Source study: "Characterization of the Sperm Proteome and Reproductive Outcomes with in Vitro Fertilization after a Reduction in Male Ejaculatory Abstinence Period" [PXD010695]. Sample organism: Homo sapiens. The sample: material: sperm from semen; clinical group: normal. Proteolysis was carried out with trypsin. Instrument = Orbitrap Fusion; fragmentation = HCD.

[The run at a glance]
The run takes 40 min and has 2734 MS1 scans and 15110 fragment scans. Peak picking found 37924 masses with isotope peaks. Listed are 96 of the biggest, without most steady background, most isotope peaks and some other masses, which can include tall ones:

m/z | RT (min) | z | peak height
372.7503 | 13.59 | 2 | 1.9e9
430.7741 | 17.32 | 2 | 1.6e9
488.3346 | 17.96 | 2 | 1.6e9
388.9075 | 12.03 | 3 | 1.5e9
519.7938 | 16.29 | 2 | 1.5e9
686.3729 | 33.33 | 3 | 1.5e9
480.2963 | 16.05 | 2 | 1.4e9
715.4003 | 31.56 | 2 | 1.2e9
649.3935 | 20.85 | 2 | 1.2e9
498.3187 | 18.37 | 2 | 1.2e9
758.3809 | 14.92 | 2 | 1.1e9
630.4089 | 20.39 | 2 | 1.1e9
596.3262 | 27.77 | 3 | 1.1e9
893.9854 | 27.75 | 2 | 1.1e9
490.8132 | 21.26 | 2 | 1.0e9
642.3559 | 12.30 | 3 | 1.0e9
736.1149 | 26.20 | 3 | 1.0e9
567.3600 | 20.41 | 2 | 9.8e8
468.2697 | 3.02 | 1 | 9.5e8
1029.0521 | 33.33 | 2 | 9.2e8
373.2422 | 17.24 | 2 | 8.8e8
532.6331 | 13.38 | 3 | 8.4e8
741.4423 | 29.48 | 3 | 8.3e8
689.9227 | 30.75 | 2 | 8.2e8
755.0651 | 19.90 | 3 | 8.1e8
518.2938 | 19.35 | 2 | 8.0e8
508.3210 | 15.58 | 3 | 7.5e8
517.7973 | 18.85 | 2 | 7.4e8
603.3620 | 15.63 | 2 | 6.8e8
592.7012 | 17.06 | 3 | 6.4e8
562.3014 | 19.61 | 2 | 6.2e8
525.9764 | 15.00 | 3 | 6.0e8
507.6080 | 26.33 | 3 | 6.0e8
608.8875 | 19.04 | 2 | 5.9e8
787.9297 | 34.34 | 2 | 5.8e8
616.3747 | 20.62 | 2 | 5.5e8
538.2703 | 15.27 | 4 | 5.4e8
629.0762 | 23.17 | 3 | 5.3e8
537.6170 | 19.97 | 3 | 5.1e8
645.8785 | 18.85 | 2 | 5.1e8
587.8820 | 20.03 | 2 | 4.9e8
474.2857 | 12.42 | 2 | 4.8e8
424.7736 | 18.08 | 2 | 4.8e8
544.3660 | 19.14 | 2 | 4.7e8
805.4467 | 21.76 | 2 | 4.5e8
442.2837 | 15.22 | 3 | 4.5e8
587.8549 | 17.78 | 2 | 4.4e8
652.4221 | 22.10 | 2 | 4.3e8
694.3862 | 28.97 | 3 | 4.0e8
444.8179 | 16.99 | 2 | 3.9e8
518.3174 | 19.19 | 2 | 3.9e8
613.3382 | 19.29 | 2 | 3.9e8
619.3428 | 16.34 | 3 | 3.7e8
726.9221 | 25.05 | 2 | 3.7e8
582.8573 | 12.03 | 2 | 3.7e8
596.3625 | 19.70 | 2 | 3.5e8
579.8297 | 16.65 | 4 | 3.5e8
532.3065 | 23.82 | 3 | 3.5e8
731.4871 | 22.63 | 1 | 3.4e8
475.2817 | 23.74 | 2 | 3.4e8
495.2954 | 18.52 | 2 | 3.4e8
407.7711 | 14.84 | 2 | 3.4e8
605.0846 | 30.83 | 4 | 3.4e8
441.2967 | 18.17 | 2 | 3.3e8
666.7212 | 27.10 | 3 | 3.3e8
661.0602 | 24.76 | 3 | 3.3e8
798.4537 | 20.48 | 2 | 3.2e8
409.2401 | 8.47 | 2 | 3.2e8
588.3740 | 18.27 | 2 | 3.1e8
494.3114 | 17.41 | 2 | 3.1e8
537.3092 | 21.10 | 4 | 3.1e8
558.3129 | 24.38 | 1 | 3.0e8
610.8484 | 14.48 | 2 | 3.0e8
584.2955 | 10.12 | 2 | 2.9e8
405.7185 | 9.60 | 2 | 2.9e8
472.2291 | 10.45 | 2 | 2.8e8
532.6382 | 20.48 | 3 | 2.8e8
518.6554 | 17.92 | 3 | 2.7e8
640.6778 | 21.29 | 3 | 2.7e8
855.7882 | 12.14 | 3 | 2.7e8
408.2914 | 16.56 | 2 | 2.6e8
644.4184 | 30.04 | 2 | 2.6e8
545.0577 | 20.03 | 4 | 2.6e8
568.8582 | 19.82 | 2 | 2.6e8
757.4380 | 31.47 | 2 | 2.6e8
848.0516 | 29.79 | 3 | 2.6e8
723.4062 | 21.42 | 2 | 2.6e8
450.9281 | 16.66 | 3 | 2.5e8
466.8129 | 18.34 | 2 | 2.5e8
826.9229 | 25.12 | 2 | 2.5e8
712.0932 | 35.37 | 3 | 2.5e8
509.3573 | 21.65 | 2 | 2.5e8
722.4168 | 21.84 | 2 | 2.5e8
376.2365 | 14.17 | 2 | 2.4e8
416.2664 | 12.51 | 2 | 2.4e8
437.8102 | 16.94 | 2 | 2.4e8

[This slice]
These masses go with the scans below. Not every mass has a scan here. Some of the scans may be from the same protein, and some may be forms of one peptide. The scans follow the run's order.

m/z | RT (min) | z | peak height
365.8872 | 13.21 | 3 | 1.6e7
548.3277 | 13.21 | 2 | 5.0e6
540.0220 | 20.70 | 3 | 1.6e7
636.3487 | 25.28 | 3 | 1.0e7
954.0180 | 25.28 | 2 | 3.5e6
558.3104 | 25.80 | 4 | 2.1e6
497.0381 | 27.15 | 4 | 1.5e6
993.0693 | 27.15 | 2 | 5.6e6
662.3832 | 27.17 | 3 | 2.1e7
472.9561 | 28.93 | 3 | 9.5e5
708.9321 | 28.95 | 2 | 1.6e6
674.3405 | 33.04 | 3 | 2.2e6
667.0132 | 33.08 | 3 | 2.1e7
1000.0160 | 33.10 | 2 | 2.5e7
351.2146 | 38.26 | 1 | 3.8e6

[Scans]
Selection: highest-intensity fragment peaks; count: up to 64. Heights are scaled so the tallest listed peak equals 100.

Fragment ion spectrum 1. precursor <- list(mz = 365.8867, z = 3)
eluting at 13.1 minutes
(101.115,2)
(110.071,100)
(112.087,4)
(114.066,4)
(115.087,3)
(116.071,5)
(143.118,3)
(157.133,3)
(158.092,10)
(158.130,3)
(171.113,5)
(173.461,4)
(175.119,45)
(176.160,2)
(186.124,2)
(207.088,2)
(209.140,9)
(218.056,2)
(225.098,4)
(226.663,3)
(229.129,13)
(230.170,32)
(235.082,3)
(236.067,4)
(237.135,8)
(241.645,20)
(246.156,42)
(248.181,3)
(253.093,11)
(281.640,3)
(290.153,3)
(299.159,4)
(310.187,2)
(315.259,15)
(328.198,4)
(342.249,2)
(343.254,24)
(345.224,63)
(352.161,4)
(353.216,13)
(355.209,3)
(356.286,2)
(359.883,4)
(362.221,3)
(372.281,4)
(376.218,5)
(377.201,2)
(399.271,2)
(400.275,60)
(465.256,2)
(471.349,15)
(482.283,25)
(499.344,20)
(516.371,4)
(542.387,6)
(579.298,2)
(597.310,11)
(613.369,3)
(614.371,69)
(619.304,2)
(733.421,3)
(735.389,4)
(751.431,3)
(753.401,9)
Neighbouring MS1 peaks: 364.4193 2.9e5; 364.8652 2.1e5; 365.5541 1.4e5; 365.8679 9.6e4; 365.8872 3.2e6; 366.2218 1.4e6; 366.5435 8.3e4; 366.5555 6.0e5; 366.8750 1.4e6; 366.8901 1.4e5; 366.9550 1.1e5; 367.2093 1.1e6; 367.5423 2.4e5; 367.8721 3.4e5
Proposed peptides:
#1 (tmt)-IGVDHVAR - confident, 99%
From: COP9 signalosome complex subunit 6 (COPS6, Q7L5N1)
Annotation: [(175.12, "y1"), (246.16, "y2"), (345.22, "y3"), (482.28, "y4"), (241.65, "y4 2+"), (597.31, "y5"), (299.16, "y5 2+"), (753.40, "y7"), (377.20, "y7 2+"), (343.25, "b1"), (400.28, "b2"), (499.34, "b3"), (614.37, "b4"), (751.43, "b5"), (376.22, "b5 2+"), (158.09, "y1-NH3"), (229.13, "y2-NH3"), (328.20, "y3-NH3"), (465.26, "y4-NH3"), (579.30, "y5-H2O"), (290.15, "y5-H2O 2+"), (735.39, "y7-H2O"), (733.42, "b5-H2O"), (315.26, "a1"), (372.28, "a2"), (471.35, "a3"), (359.88, "parent-H2O 3+"), (143.12, "int VA-CO"), (171.11, "int VA"), (209.14, "int HV-CO"), (225.10, "int DH-CO"), (237.14, "int HV"), (253.09, "int DH"), (352.16, "int VDH"), (110.07, "imm. H"), (112.09, "imm. R-NH3"), (230.17, "intact tag")]

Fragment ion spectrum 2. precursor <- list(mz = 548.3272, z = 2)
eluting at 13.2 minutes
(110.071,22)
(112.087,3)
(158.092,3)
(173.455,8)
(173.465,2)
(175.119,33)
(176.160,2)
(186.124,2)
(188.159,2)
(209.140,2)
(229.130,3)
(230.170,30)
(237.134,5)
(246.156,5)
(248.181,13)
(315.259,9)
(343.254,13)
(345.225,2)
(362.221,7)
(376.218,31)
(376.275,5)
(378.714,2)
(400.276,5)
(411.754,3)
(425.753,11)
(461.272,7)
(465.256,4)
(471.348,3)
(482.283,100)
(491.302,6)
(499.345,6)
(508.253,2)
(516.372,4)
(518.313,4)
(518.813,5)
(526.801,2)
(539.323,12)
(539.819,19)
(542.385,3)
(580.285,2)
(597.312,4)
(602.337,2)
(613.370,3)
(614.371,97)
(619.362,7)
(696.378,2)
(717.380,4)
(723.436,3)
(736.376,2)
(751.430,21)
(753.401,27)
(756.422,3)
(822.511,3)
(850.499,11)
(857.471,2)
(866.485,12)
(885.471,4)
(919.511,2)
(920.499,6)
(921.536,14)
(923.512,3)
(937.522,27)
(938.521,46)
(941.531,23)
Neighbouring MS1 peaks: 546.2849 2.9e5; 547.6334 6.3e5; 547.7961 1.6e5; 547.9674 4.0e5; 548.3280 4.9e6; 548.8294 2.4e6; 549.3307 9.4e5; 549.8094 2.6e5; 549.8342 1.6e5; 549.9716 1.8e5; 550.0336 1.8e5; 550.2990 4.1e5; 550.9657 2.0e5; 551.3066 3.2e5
The same neutral mass as scan 1, in a different charge state and at about the same time. Shared peaks include that scan's b5, b5 2+, y1, y2, y3, y4, y5 and y7.
Proposed peptides:
#1 (tmt)-IGVDHVAR - confident, 99%
From: COP9 signalosome complex subunit 6 (COPS6, Q7L5N1)
Annotation: [(175.12, "y1"), (246.16, "y2"), (345.23, "y3"), (482.28, "y4"), (597.31, "y5"), (696.38, "y6"), (753.40, "y7"), (343.25, "b1"), (400.28, "b2"), (499.35, "b3"), (614.37, "b4"), (751.43, "b5"), (376.22, "b5 2+"), (850.50, "b6"), (425.75, "b6 2+"), (921.54, "b7"), (461.27, "b7 2+"), (158.09, "y1-NH3"), (229.13, "y2-NH3"), (465.26, "y4-NH3"), (580.29, "y5-NH3"), (736.38, "y7-NH3"), (315.26, "a1"), (471.35, "a3"), (723.44, "a5"), (539.32, "parent-H2O 2+"), (539.82, "parent-NH3 2+"), (209.14, "int HV-CO"), (237.13, "int HV"), (110.07, "imm. H"), (112.09, "imm. R-NH3"), (230.17, "intact tag")]

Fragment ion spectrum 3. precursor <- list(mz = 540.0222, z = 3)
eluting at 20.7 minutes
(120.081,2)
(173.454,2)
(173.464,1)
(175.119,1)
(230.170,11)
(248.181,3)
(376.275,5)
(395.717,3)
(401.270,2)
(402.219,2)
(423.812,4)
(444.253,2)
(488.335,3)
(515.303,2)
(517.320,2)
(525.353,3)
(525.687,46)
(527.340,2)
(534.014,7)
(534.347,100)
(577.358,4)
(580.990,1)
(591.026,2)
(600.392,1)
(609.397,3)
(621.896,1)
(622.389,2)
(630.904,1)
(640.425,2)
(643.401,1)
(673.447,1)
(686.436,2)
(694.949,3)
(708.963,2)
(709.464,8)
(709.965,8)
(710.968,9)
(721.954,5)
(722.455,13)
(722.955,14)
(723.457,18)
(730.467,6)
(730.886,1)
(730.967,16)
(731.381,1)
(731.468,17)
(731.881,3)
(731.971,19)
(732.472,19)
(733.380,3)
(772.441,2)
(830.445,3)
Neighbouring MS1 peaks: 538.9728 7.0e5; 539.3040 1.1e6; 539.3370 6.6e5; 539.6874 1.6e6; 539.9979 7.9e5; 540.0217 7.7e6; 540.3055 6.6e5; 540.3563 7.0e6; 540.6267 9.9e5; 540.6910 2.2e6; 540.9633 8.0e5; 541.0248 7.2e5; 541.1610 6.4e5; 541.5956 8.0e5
Proposed peptides:
#1 (tmt)-SNIVELK(tmt)K(tmt) - fairly confident, 85%
From: Uveal autoantigen with coiled-coil domains and ankyrin repeats (UACA, Q9BZF9)
Annotation: [(376.28, "y1"), (423.81, "y3 2+"), (488.34, "y4 2+"), (643.40, "b4"), (772.44, "b5"), (621.90, "b7 2+"), (534.01, "parent-H2O 3+"), (534.35, "parent-NH3 3+"), (600.39, "int ELK(tmt)"), (230.17, "intact tag")]

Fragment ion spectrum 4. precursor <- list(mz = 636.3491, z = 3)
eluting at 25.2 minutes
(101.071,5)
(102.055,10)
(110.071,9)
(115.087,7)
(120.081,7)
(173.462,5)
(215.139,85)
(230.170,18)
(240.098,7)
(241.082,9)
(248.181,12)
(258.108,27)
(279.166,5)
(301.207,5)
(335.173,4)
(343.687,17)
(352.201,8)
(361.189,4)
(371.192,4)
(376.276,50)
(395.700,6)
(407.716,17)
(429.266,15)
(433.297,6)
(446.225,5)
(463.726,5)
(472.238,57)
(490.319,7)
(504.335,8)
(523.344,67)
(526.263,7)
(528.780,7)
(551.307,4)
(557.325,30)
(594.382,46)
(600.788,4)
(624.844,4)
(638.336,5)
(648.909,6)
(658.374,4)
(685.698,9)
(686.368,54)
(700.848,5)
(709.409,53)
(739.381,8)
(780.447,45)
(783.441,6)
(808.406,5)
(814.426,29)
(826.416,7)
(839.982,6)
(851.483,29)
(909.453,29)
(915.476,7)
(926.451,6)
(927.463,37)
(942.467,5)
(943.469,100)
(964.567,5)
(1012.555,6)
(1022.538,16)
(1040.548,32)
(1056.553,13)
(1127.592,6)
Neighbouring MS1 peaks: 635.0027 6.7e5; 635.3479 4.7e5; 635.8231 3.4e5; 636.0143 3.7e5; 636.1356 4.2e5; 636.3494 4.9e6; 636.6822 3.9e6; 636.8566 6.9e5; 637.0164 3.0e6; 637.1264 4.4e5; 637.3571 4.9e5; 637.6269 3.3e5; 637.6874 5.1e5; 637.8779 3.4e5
Proposed peptides:
#1 (tmt)-AQQEQELAADAFK(tmt) - confident, 99%
From: Glucosidase 2 subunit beta (PRKCSH, P14314)
Annotation: [(376.28, "y1"), (523.34, "y2"), (594.38, "y3"), (709.41, "y4"), (780.45, "y5"), (851.48, "y6"), (964.57, "y7"), (301.21, "b1"), (429.27, "b2"), (557.33, "b3"), (686.37, "b4"), (814.43, "b5"), (943.47, "b6"), (1056.55, "b7"), (1127.59, "b8"), (658.37, "a4"), (915.48, "a6"), (240.10, "int QE-H2O"), (258.11, "int QE"), (371.19, "int QEL"), (101.07, "imm. Q"), (102.06, "imm. E"), (120.08, "imm. F"), (230.17, "intact tag")]

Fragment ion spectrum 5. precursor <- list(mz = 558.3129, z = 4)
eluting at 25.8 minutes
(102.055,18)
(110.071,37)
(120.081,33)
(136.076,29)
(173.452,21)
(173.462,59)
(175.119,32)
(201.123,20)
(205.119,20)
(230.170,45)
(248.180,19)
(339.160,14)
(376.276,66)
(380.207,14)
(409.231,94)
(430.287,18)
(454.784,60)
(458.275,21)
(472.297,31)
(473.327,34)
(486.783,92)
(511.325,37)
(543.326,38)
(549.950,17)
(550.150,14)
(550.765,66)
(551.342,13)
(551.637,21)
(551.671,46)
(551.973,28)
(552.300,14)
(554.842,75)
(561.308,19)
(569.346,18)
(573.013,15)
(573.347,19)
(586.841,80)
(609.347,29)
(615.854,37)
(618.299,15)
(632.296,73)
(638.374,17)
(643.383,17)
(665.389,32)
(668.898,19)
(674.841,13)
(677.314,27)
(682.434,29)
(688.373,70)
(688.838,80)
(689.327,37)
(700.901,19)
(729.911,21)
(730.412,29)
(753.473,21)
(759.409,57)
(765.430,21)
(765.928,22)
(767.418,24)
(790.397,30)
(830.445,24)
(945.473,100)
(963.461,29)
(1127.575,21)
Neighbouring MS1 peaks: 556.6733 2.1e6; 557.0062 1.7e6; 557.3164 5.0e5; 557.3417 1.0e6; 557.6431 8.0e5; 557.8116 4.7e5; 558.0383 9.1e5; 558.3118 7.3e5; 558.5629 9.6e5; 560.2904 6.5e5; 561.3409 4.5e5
Proposed peptides:
#1 (tmt)-TVEEAADLSLGYMK(tmt)SR with an M+2 precursor - tentative, 50%
From: Isoaspartyl peptidase/L-asparaginase (ASRGL1, Q7L266), if the peptide is right
Annotation: [(175.12, "y1"), (430.29, "b2"), (688.37, "b4"), (759.41, "b5"), (830.45, "b6"), (945.47, "b7"), (1127.58, "b9-H2O"), (102.06, "imm. E"), (136.08, "imm. Y"), (230.17, "intact tag")]

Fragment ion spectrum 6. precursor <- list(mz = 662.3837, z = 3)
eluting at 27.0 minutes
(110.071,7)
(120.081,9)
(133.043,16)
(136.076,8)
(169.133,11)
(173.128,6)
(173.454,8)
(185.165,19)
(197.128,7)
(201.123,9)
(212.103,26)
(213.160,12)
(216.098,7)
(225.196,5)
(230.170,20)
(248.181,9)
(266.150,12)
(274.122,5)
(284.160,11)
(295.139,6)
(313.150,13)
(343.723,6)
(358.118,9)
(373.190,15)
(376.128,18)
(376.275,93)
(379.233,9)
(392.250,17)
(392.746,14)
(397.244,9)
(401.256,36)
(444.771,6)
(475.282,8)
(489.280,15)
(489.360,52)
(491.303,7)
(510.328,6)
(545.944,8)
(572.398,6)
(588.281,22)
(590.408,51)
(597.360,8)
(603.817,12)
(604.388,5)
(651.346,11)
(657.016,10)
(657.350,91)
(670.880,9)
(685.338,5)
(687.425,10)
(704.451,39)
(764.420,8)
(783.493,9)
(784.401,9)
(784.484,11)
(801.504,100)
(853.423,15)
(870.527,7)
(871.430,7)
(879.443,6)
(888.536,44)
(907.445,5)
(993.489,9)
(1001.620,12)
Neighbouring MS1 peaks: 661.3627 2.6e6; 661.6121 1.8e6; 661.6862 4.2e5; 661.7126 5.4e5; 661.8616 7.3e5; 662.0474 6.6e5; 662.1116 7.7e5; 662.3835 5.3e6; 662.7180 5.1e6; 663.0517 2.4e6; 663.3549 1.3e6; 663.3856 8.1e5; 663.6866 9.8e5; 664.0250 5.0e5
Proposed peptides:
#1 VLC(cam)SQPVSILSPNTLK(tmt) - confident, 99%
From: Acrosin-binding protein (ACRBP, Q8NEB7)
Annotation: [(376.28, "y1"), (489.36, "y2"), (590.41, "y3"), (704.45, "y4"), (801.50, "y5"), (401.26, "y5 2+"), (888.54, "y6"), (444.77, "y6 2+"), (1001.62, "y7"), (213.16, "b2"), (373.19, "b3"), (588.28, "b5"), (685.34, "b6"), (784.40, "b7"), (871.43, "b8"), (572.40, "y3-H2O"), (687.43, "y4-NH3"), (343.72, "y4-H2O 2+"), (783.49, "y5-H2O"), (784.48, "y5-NH3"), (392.25, "y5-H2O 2+"), (392.75, "y5-NH3 2+"), (870.53, "y6-H2O"), (853.42, "b8-H2O"), (185.17, "a2"), (169.13, "int PV-CO"), (173.13, "int SI-CO"), (197.13, "int PV"), (201.12, "int SI"), (212.10, "int PN"), (216.10, "int SQ"), (266.15, "int PVS-H2O"), (274.12, "int LC(cam)"), (284.16, "int PVS"), (295.14, "int SQP-H2O"), (313.15, "int SQP"), (358.12, "int C(cam)SQ-H2O"), (376.13, "int C(cam)SQ"), (397.24, "int PVSI"), (510.33, "int PVSIL"), (597.36, "int PVSILS"), (133.04, "imm. C(cam)"), (230.17, "intact tag")]

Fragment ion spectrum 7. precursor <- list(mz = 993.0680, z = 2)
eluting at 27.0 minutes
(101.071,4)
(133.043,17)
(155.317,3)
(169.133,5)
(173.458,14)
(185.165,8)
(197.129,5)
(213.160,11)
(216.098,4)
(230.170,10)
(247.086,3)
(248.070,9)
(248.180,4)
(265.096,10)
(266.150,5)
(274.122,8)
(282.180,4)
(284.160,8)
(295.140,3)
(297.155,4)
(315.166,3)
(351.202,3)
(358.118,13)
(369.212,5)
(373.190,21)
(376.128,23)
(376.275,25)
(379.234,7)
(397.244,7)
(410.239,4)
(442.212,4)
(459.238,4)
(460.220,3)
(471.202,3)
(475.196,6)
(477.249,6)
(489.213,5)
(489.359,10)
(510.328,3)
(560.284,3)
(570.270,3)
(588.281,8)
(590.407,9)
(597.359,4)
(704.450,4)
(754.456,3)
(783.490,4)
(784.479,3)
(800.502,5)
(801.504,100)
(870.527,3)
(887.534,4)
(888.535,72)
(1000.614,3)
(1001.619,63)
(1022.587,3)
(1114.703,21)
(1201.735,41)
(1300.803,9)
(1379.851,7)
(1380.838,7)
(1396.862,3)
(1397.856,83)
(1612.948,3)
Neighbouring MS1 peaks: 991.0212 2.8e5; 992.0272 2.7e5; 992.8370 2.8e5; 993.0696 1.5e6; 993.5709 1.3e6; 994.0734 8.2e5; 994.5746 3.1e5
Same neutral mass as scan 6, in a different charge state and at about the same time. The peaks in common include that scan's b5, y1, y2, y3, y4, y5, y6 and y7.
Proposed peptides:
#1 VLC(cam)SQPVSILSPNTLK(tmt) - confident, 99%
From: Acrosin-binding protein (ACRBP, Q8NEB7)
Annotation: [(376.28, "y1"), (489.36, "y2"), (590.41, "y3"), (704.45, "y4"), (801.50, "y5"), (888.54, "y6"), (1001.62, "y7"), (1114.70, "y8"), (1201.74, "y9"), (1300.80, "y10"), (1397.86, "y11"), (1612.95, "y13"), (213.16, "b2"), (373.19, "b3"), (460.22, "b4"), (588.28, "b5"), (783.49, "y5-H2O"), (784.48, "y5-NH3"), (870.53, "y6-H2O"), (1379.85, "y11-H2O"), (1380.84, "y11-NH3"), (754.46, "y12-H2O 2+"), (442.21, "b4-H2O"), (570.27, "b5-H2O"), (185.17, "a2"), (560.28, "a5"), (169.13, "int PV-CO"), (197.13, "int PV"), (216.10, "int SQ"), (248.07, "int C(cam)S"), (266.15, "int PVS-H2O"), (274.12, "int LC(cam)"), (284.16, "int PVS"), (358.12, "int C(cam)SQ-H2O"), (376.13, "int C(cam)SQ"), (397.24, "int PVSI"), (489.21, "int LC(cam)SQ"), (510.33, "int PVSIL"), (597.36, "int PVSILS"), (101.07, "imm. Q"), (133.04, "imm. C(cam)"), (230.17, "intact tag")]

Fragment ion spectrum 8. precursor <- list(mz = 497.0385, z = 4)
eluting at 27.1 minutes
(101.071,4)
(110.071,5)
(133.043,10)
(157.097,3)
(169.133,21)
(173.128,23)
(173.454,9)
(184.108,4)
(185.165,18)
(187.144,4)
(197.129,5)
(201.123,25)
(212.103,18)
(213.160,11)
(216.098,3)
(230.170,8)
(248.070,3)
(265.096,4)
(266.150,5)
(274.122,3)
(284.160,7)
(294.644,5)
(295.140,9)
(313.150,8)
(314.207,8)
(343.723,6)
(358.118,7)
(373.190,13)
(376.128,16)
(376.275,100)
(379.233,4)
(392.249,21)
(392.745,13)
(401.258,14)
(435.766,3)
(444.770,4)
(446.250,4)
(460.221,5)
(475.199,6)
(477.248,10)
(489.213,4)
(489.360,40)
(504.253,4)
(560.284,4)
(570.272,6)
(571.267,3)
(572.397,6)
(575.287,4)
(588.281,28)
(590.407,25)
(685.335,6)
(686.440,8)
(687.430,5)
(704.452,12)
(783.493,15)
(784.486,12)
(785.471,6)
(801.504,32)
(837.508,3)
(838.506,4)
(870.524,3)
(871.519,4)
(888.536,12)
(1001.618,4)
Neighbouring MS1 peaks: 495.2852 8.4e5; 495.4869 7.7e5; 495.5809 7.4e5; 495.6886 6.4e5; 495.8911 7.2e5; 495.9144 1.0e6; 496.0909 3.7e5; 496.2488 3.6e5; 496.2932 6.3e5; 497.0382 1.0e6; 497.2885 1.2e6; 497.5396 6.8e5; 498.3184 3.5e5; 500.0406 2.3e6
Same neutral mass as scan 7, in a different charge state and at about the same time. Recurring here: scan 7's b5, y1, y2, y3, y4, y5, y6 and y7.
Proposed peptides:
#1 VLC(cam)SQPVSILSPNTLK(tmt) - confident, 99%
From: Acrosin-binding protein (ACRBP, Q8NEB7)
Annotation: [(376.28, "y1"), (489.36, "y2"), (590.41, "y3"), (704.45, "y4"), (801.50, "y5"), (401.26, "y5 2+"), (888.54, "y6"), (444.77, "y6 2+"), (1001.62, "y7"), (213.16, "b2"), (373.19, "b3"), (460.22, "b4"), (588.28, "b5"), (685.34, "b6"), (572.40, "y3-H2O"), (686.44, "y4-H2O"), (687.43, "y4-NH3"), (343.72, "y4-H2O 2+"), (783.49, "y5-H2O"), (392.25, "y5-H2O 2+"), (392.75, "y5-NH3 2+"), (870.52, "y6-H2O"), (435.77, "y6-H2O 2+"), (570.27, "b5-H2O"), (185.17, "a2"), (560.28, "a5"), (169.13, "int PV-CO"), (173.13, "int SI-CO"), (184.11, "int PN-CO"), (197.13, "int PV"), (201.12, "int SI"), (212.10, "int PN"), (216.10, "int SQ"), (248.07, "int C(cam)S"), (266.15, "int PVS-H2O"), (274.12, "int LC(cam)"), (284.16, "int PVS"), (295.14, "int SQP-H2O"), (313.15, "int SQP"), (314.21, "int SIL"), (358.12, "int C(cam)SQ-H2O"), (376.13, "int C(cam)SQ"), (489.21, "int LC(cam)SQ"), (101.07, "imm. Q"), (133.04, "imm. C(cam)"), (230.17, "intact tag")]

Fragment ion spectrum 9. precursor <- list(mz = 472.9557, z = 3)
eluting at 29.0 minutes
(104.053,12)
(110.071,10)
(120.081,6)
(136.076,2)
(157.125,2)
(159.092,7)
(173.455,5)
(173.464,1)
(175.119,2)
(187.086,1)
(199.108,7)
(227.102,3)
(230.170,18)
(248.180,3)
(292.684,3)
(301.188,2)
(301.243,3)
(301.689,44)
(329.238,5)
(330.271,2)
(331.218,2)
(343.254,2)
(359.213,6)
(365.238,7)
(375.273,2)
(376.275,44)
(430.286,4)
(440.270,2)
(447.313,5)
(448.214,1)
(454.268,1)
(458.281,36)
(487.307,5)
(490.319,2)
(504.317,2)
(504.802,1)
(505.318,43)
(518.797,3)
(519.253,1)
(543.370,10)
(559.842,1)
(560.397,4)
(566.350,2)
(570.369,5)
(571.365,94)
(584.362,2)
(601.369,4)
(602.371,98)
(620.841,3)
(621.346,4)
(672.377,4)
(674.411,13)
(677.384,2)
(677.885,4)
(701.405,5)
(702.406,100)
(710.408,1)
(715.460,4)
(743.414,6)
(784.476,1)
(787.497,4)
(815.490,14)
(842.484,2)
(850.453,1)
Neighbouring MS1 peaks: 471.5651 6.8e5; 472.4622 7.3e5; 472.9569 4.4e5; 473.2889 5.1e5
Proposed peptides:
#1 (tmt)-VELMLPEK(tmt) - confident, 99%
From: Mitochondrial pyruvate carrier 2 (MPC2, O95563)
Annotation: [(376.28, "y1"), (505.32, "y2"), (602.37, "y3"), (301.69, "y3 2+"), (715.46, "y4"), (329.24, "b1"), (458.28, "b2"), (571.37, "b3"), (702.41, "b4"), (815.49, "b5"), (487.31, "y2-H2O"), (584.36, "y3-H2O"), (292.68, "y3-H2O 2+"), (440.27, "b2-H2O"), (301.24, "a1"), (430.29, "a2"), (543.37, "a3"), (674.41, "a4"), (787.50, "a5"), (199.11, "int PE-CO"), (227.10, "int PE"), (104.05, "imm. M"), (230.17, "intact tag")]

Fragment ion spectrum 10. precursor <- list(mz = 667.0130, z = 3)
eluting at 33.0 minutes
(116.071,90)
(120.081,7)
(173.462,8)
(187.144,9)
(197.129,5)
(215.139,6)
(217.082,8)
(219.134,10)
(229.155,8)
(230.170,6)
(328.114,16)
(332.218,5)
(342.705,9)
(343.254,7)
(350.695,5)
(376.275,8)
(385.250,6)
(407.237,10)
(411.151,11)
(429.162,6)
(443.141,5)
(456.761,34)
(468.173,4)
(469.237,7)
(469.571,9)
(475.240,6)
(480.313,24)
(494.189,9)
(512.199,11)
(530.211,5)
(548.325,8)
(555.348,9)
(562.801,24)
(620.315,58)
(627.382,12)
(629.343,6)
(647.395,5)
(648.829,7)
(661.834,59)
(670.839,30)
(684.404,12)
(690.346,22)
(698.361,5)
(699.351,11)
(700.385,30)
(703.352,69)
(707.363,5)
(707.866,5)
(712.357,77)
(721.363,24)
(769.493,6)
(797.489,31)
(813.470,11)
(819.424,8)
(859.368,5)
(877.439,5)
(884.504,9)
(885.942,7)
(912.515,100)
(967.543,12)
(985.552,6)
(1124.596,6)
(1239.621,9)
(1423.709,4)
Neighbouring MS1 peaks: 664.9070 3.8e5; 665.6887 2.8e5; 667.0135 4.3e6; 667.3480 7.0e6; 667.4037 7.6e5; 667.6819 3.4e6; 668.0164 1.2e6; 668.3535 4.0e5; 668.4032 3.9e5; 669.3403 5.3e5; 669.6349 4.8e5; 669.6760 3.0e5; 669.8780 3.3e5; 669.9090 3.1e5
Proposed peptides:
#1 (tmt)-LHFGIDPDDTTITDLP - confident, 99%
From: Isoaspartyl peptidase/L-asparaginase (ASRGL1, Q7L266)
Annotation: [(116.07, "y1"), (229.16, "y2"), (343.25, "b1"), (480.31, "b2"), (627.38, "b3"), (684.40, "b4"), (342.71, "b4 2+"), (797.49, "b5"), (912.52, "b6"), (456.76, "b6 2+"), (1124.60, "b8"), (562.80, "b8 2+"), (1239.62, "b9"), (620.32, "b9 2+"), (670.84, "b10 2+"), (721.36, "b11 2+"), (885.94, "b14 2+"), (661.83, "b10-H2O 2+"), (1423.71, "b11-H2O"), (712.36, "b11-H2O 2+"), (819.42, "b13-H2O 2+"), (769.49, "a5"), (187.14, "int TI-CO"), (197.13, "int TI-H2O"), (215.14, "int TI"), (217.08, "int DT"), (328.11, "int DPD"), (429.16, "int PDDT"), (443.14, "int DPDD"), (530.21, "int PDDTT"), (120.08, "imm. F"), (230.17, "intact tag")]

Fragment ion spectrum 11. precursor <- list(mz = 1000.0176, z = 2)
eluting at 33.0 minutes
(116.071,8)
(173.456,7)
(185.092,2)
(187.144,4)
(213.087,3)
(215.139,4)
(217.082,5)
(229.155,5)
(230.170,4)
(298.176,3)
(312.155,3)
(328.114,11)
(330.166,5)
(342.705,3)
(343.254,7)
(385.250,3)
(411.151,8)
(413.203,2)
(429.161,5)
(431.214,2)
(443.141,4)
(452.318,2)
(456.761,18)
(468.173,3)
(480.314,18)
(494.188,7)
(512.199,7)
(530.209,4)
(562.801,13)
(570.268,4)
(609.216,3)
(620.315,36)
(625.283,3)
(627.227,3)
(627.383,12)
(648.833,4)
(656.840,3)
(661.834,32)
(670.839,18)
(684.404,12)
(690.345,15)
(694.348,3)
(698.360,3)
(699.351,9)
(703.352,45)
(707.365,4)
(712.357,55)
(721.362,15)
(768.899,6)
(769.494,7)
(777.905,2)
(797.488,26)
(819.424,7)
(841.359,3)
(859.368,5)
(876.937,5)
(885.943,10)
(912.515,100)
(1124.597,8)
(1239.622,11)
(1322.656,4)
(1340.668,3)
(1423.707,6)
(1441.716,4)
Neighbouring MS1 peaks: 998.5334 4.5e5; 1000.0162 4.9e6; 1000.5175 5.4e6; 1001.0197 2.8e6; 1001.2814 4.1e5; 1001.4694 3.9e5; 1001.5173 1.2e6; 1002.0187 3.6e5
Same neutral mass as scan 10, in a different charge state and at about the same time. The peaks in common include scan 10's b8 2+, b9, b9 2+, b10 2+, b11 2+, b14 2+, y1 and y2.
Proposed peptides:
#1 (tmt)-LHFGIDPDDTTITDLP - confident, 99%
From: Isoaspartyl peptidase/L-asparaginase (ASRGL1, Q7L266)
Annotation: [(116.07, "y1"), (229.16, "y2"), (343.25, "b1"), (480.31, "b2"), (627.38, "b3"), (684.40, "b4"), (797.49, "b5"), (912.52, "b6"), (1124.60, "b8"), (562.80, "b8 2+"), (1239.62, "b9"), (620.32, "b9 2+"), (1340.67, "b10"), (670.84, "b10 2+"), (1441.72, "b11"), (721.36, "b11 2+"), (777.91, "b12 2+"), (885.94, "b14 2+"), (1322.66, "b10-H2O"), (661.83, "b10-H2O 2+"), (1423.71, "b11-H2O"), (712.36, "b11-H2O 2+"), (768.90, "b12-H2O 2+"), (819.42, "b13-H2O 2+"), (876.94, "b14-H2O 2+"), (452.32, "a2"), (769.49, "a5"), (185.09, "int DP-CO"), (187.14, "int TI-CO"), (213.09, "int DP"), (215.14, "int TI"), (217.08, "int DT"), (312.16, "int ITD-H2O"), (328.11, "int DPD"), (330.17, "int ITD"), (429.16, "int PDDT"), (431.21, "int DTTI"), (443.14, "int DPDD"), (530.21, "int PDDTT"), (230.17, "intact tag")]

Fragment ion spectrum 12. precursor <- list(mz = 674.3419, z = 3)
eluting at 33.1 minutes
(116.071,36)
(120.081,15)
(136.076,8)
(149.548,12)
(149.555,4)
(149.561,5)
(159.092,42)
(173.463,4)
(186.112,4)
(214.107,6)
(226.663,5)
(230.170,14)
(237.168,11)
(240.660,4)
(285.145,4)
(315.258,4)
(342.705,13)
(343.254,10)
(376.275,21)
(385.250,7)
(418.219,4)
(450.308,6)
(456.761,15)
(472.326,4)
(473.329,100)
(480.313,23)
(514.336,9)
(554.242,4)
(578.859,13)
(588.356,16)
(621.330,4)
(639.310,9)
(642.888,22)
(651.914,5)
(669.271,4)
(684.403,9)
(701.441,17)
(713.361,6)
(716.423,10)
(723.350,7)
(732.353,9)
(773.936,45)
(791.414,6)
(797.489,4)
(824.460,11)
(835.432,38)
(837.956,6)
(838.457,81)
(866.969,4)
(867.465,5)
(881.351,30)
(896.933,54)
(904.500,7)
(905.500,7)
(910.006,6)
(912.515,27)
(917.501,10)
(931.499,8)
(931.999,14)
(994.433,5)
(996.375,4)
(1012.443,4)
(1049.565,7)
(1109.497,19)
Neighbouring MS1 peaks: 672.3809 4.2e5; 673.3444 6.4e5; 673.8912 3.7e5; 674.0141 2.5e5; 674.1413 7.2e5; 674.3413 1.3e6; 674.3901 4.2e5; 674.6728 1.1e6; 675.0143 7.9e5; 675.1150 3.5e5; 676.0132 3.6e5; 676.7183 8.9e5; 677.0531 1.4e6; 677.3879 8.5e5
Against scan 11, the neutral mass is about 21.98 Da heavier. Shared peaks include scan 11's b1, b2, b4, b5, b6 and y1. Shifted by that mass, divided by the ion's charge: that scan's b11 2+ to 732.35, b14 2+ to 896.93.
Proposed peptides:
#1 (tmt)-LHFGIDPDDTTITDLP plus a sodium ion in place of a proton (+21.982 Da), site not determined - fairly confident, 90%
From: Isoaspartyl peptidase/L-asparaginase (ASRGL1, Q7L266)
Annotation: [(116.07, "y1"), (1012.44, "y9"), (1109.50, "y10"), (343.25, "b1"), (480.31, "b2"), (240.66, "b2 2+"), (684.40, "b4"), (342.71, "b4 2+"), (797.49, "b5"), (912.52, "b6"), (456.76, "b6 2+"), (732.35, "b11 2+"), (896.93, "b14 2+"), (994.43, "y9-H2O"), (723.35, "b11-H2O 2+"), (315.26, "a1"), (120.08, "imm. F"), (230.17, "intact tag")]

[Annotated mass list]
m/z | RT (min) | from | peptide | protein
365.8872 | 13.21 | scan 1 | (tmt)-IGVDHVAR | COPS6
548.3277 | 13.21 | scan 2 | (tmt)-IGVDHVAR | COPS6
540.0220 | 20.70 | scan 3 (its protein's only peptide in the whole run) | (tmt)-SNIVELK(tmt)K(tmt) | UACA (rests on one peptide)
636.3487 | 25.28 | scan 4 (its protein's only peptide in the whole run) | (tmt)-AQQEQELAADAFK(tmt) | PRKCSH (rests on one peptide)
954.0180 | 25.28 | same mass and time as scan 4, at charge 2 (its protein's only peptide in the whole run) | (tmt)-AQQEQELAADAFK(tmt) | PRKCSH (rests on one peptide)
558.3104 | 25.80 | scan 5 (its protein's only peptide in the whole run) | (tmt)-TVEEAADLSLGYMK(tmt)SR with an M+2 precursor (uncertain) | ASRGL1, if the peptide is right (rests on one peptide)
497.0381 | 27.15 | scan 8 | VLC(cam)SQPVSILSPNTLK(tmt) | ACRBP
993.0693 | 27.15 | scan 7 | VLC(cam)SQPVSILSPNTLK(tmt) | ACRBP
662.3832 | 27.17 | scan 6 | VLC(cam)SQPVSILSPNTLK(tmt) | ACRBP
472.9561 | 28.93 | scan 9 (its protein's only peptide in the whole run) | (tmt)-VELMLPEK(tmt) | MPC2 (rests on one peptide)
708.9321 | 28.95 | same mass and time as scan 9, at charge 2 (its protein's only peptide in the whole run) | (tmt)-VELMLPEK(tmt) | MPC2 (rests on one peptide)
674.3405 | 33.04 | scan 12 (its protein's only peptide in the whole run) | (tmt)-LHFGIDPDDTTITDLP, carrying a sodium ion in place of a proton (+21.982 Da) at an undetermined site | ASRGL1 (rests on one peptide)
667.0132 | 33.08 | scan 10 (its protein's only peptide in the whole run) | (tmt)-LHFGIDPDDTTITDLP | ASRGL1 (rests on one peptide)
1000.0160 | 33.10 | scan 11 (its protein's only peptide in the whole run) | (tmt)-LHFGIDPDDTTITDLP | ASRGL1 (rests on one peptide)
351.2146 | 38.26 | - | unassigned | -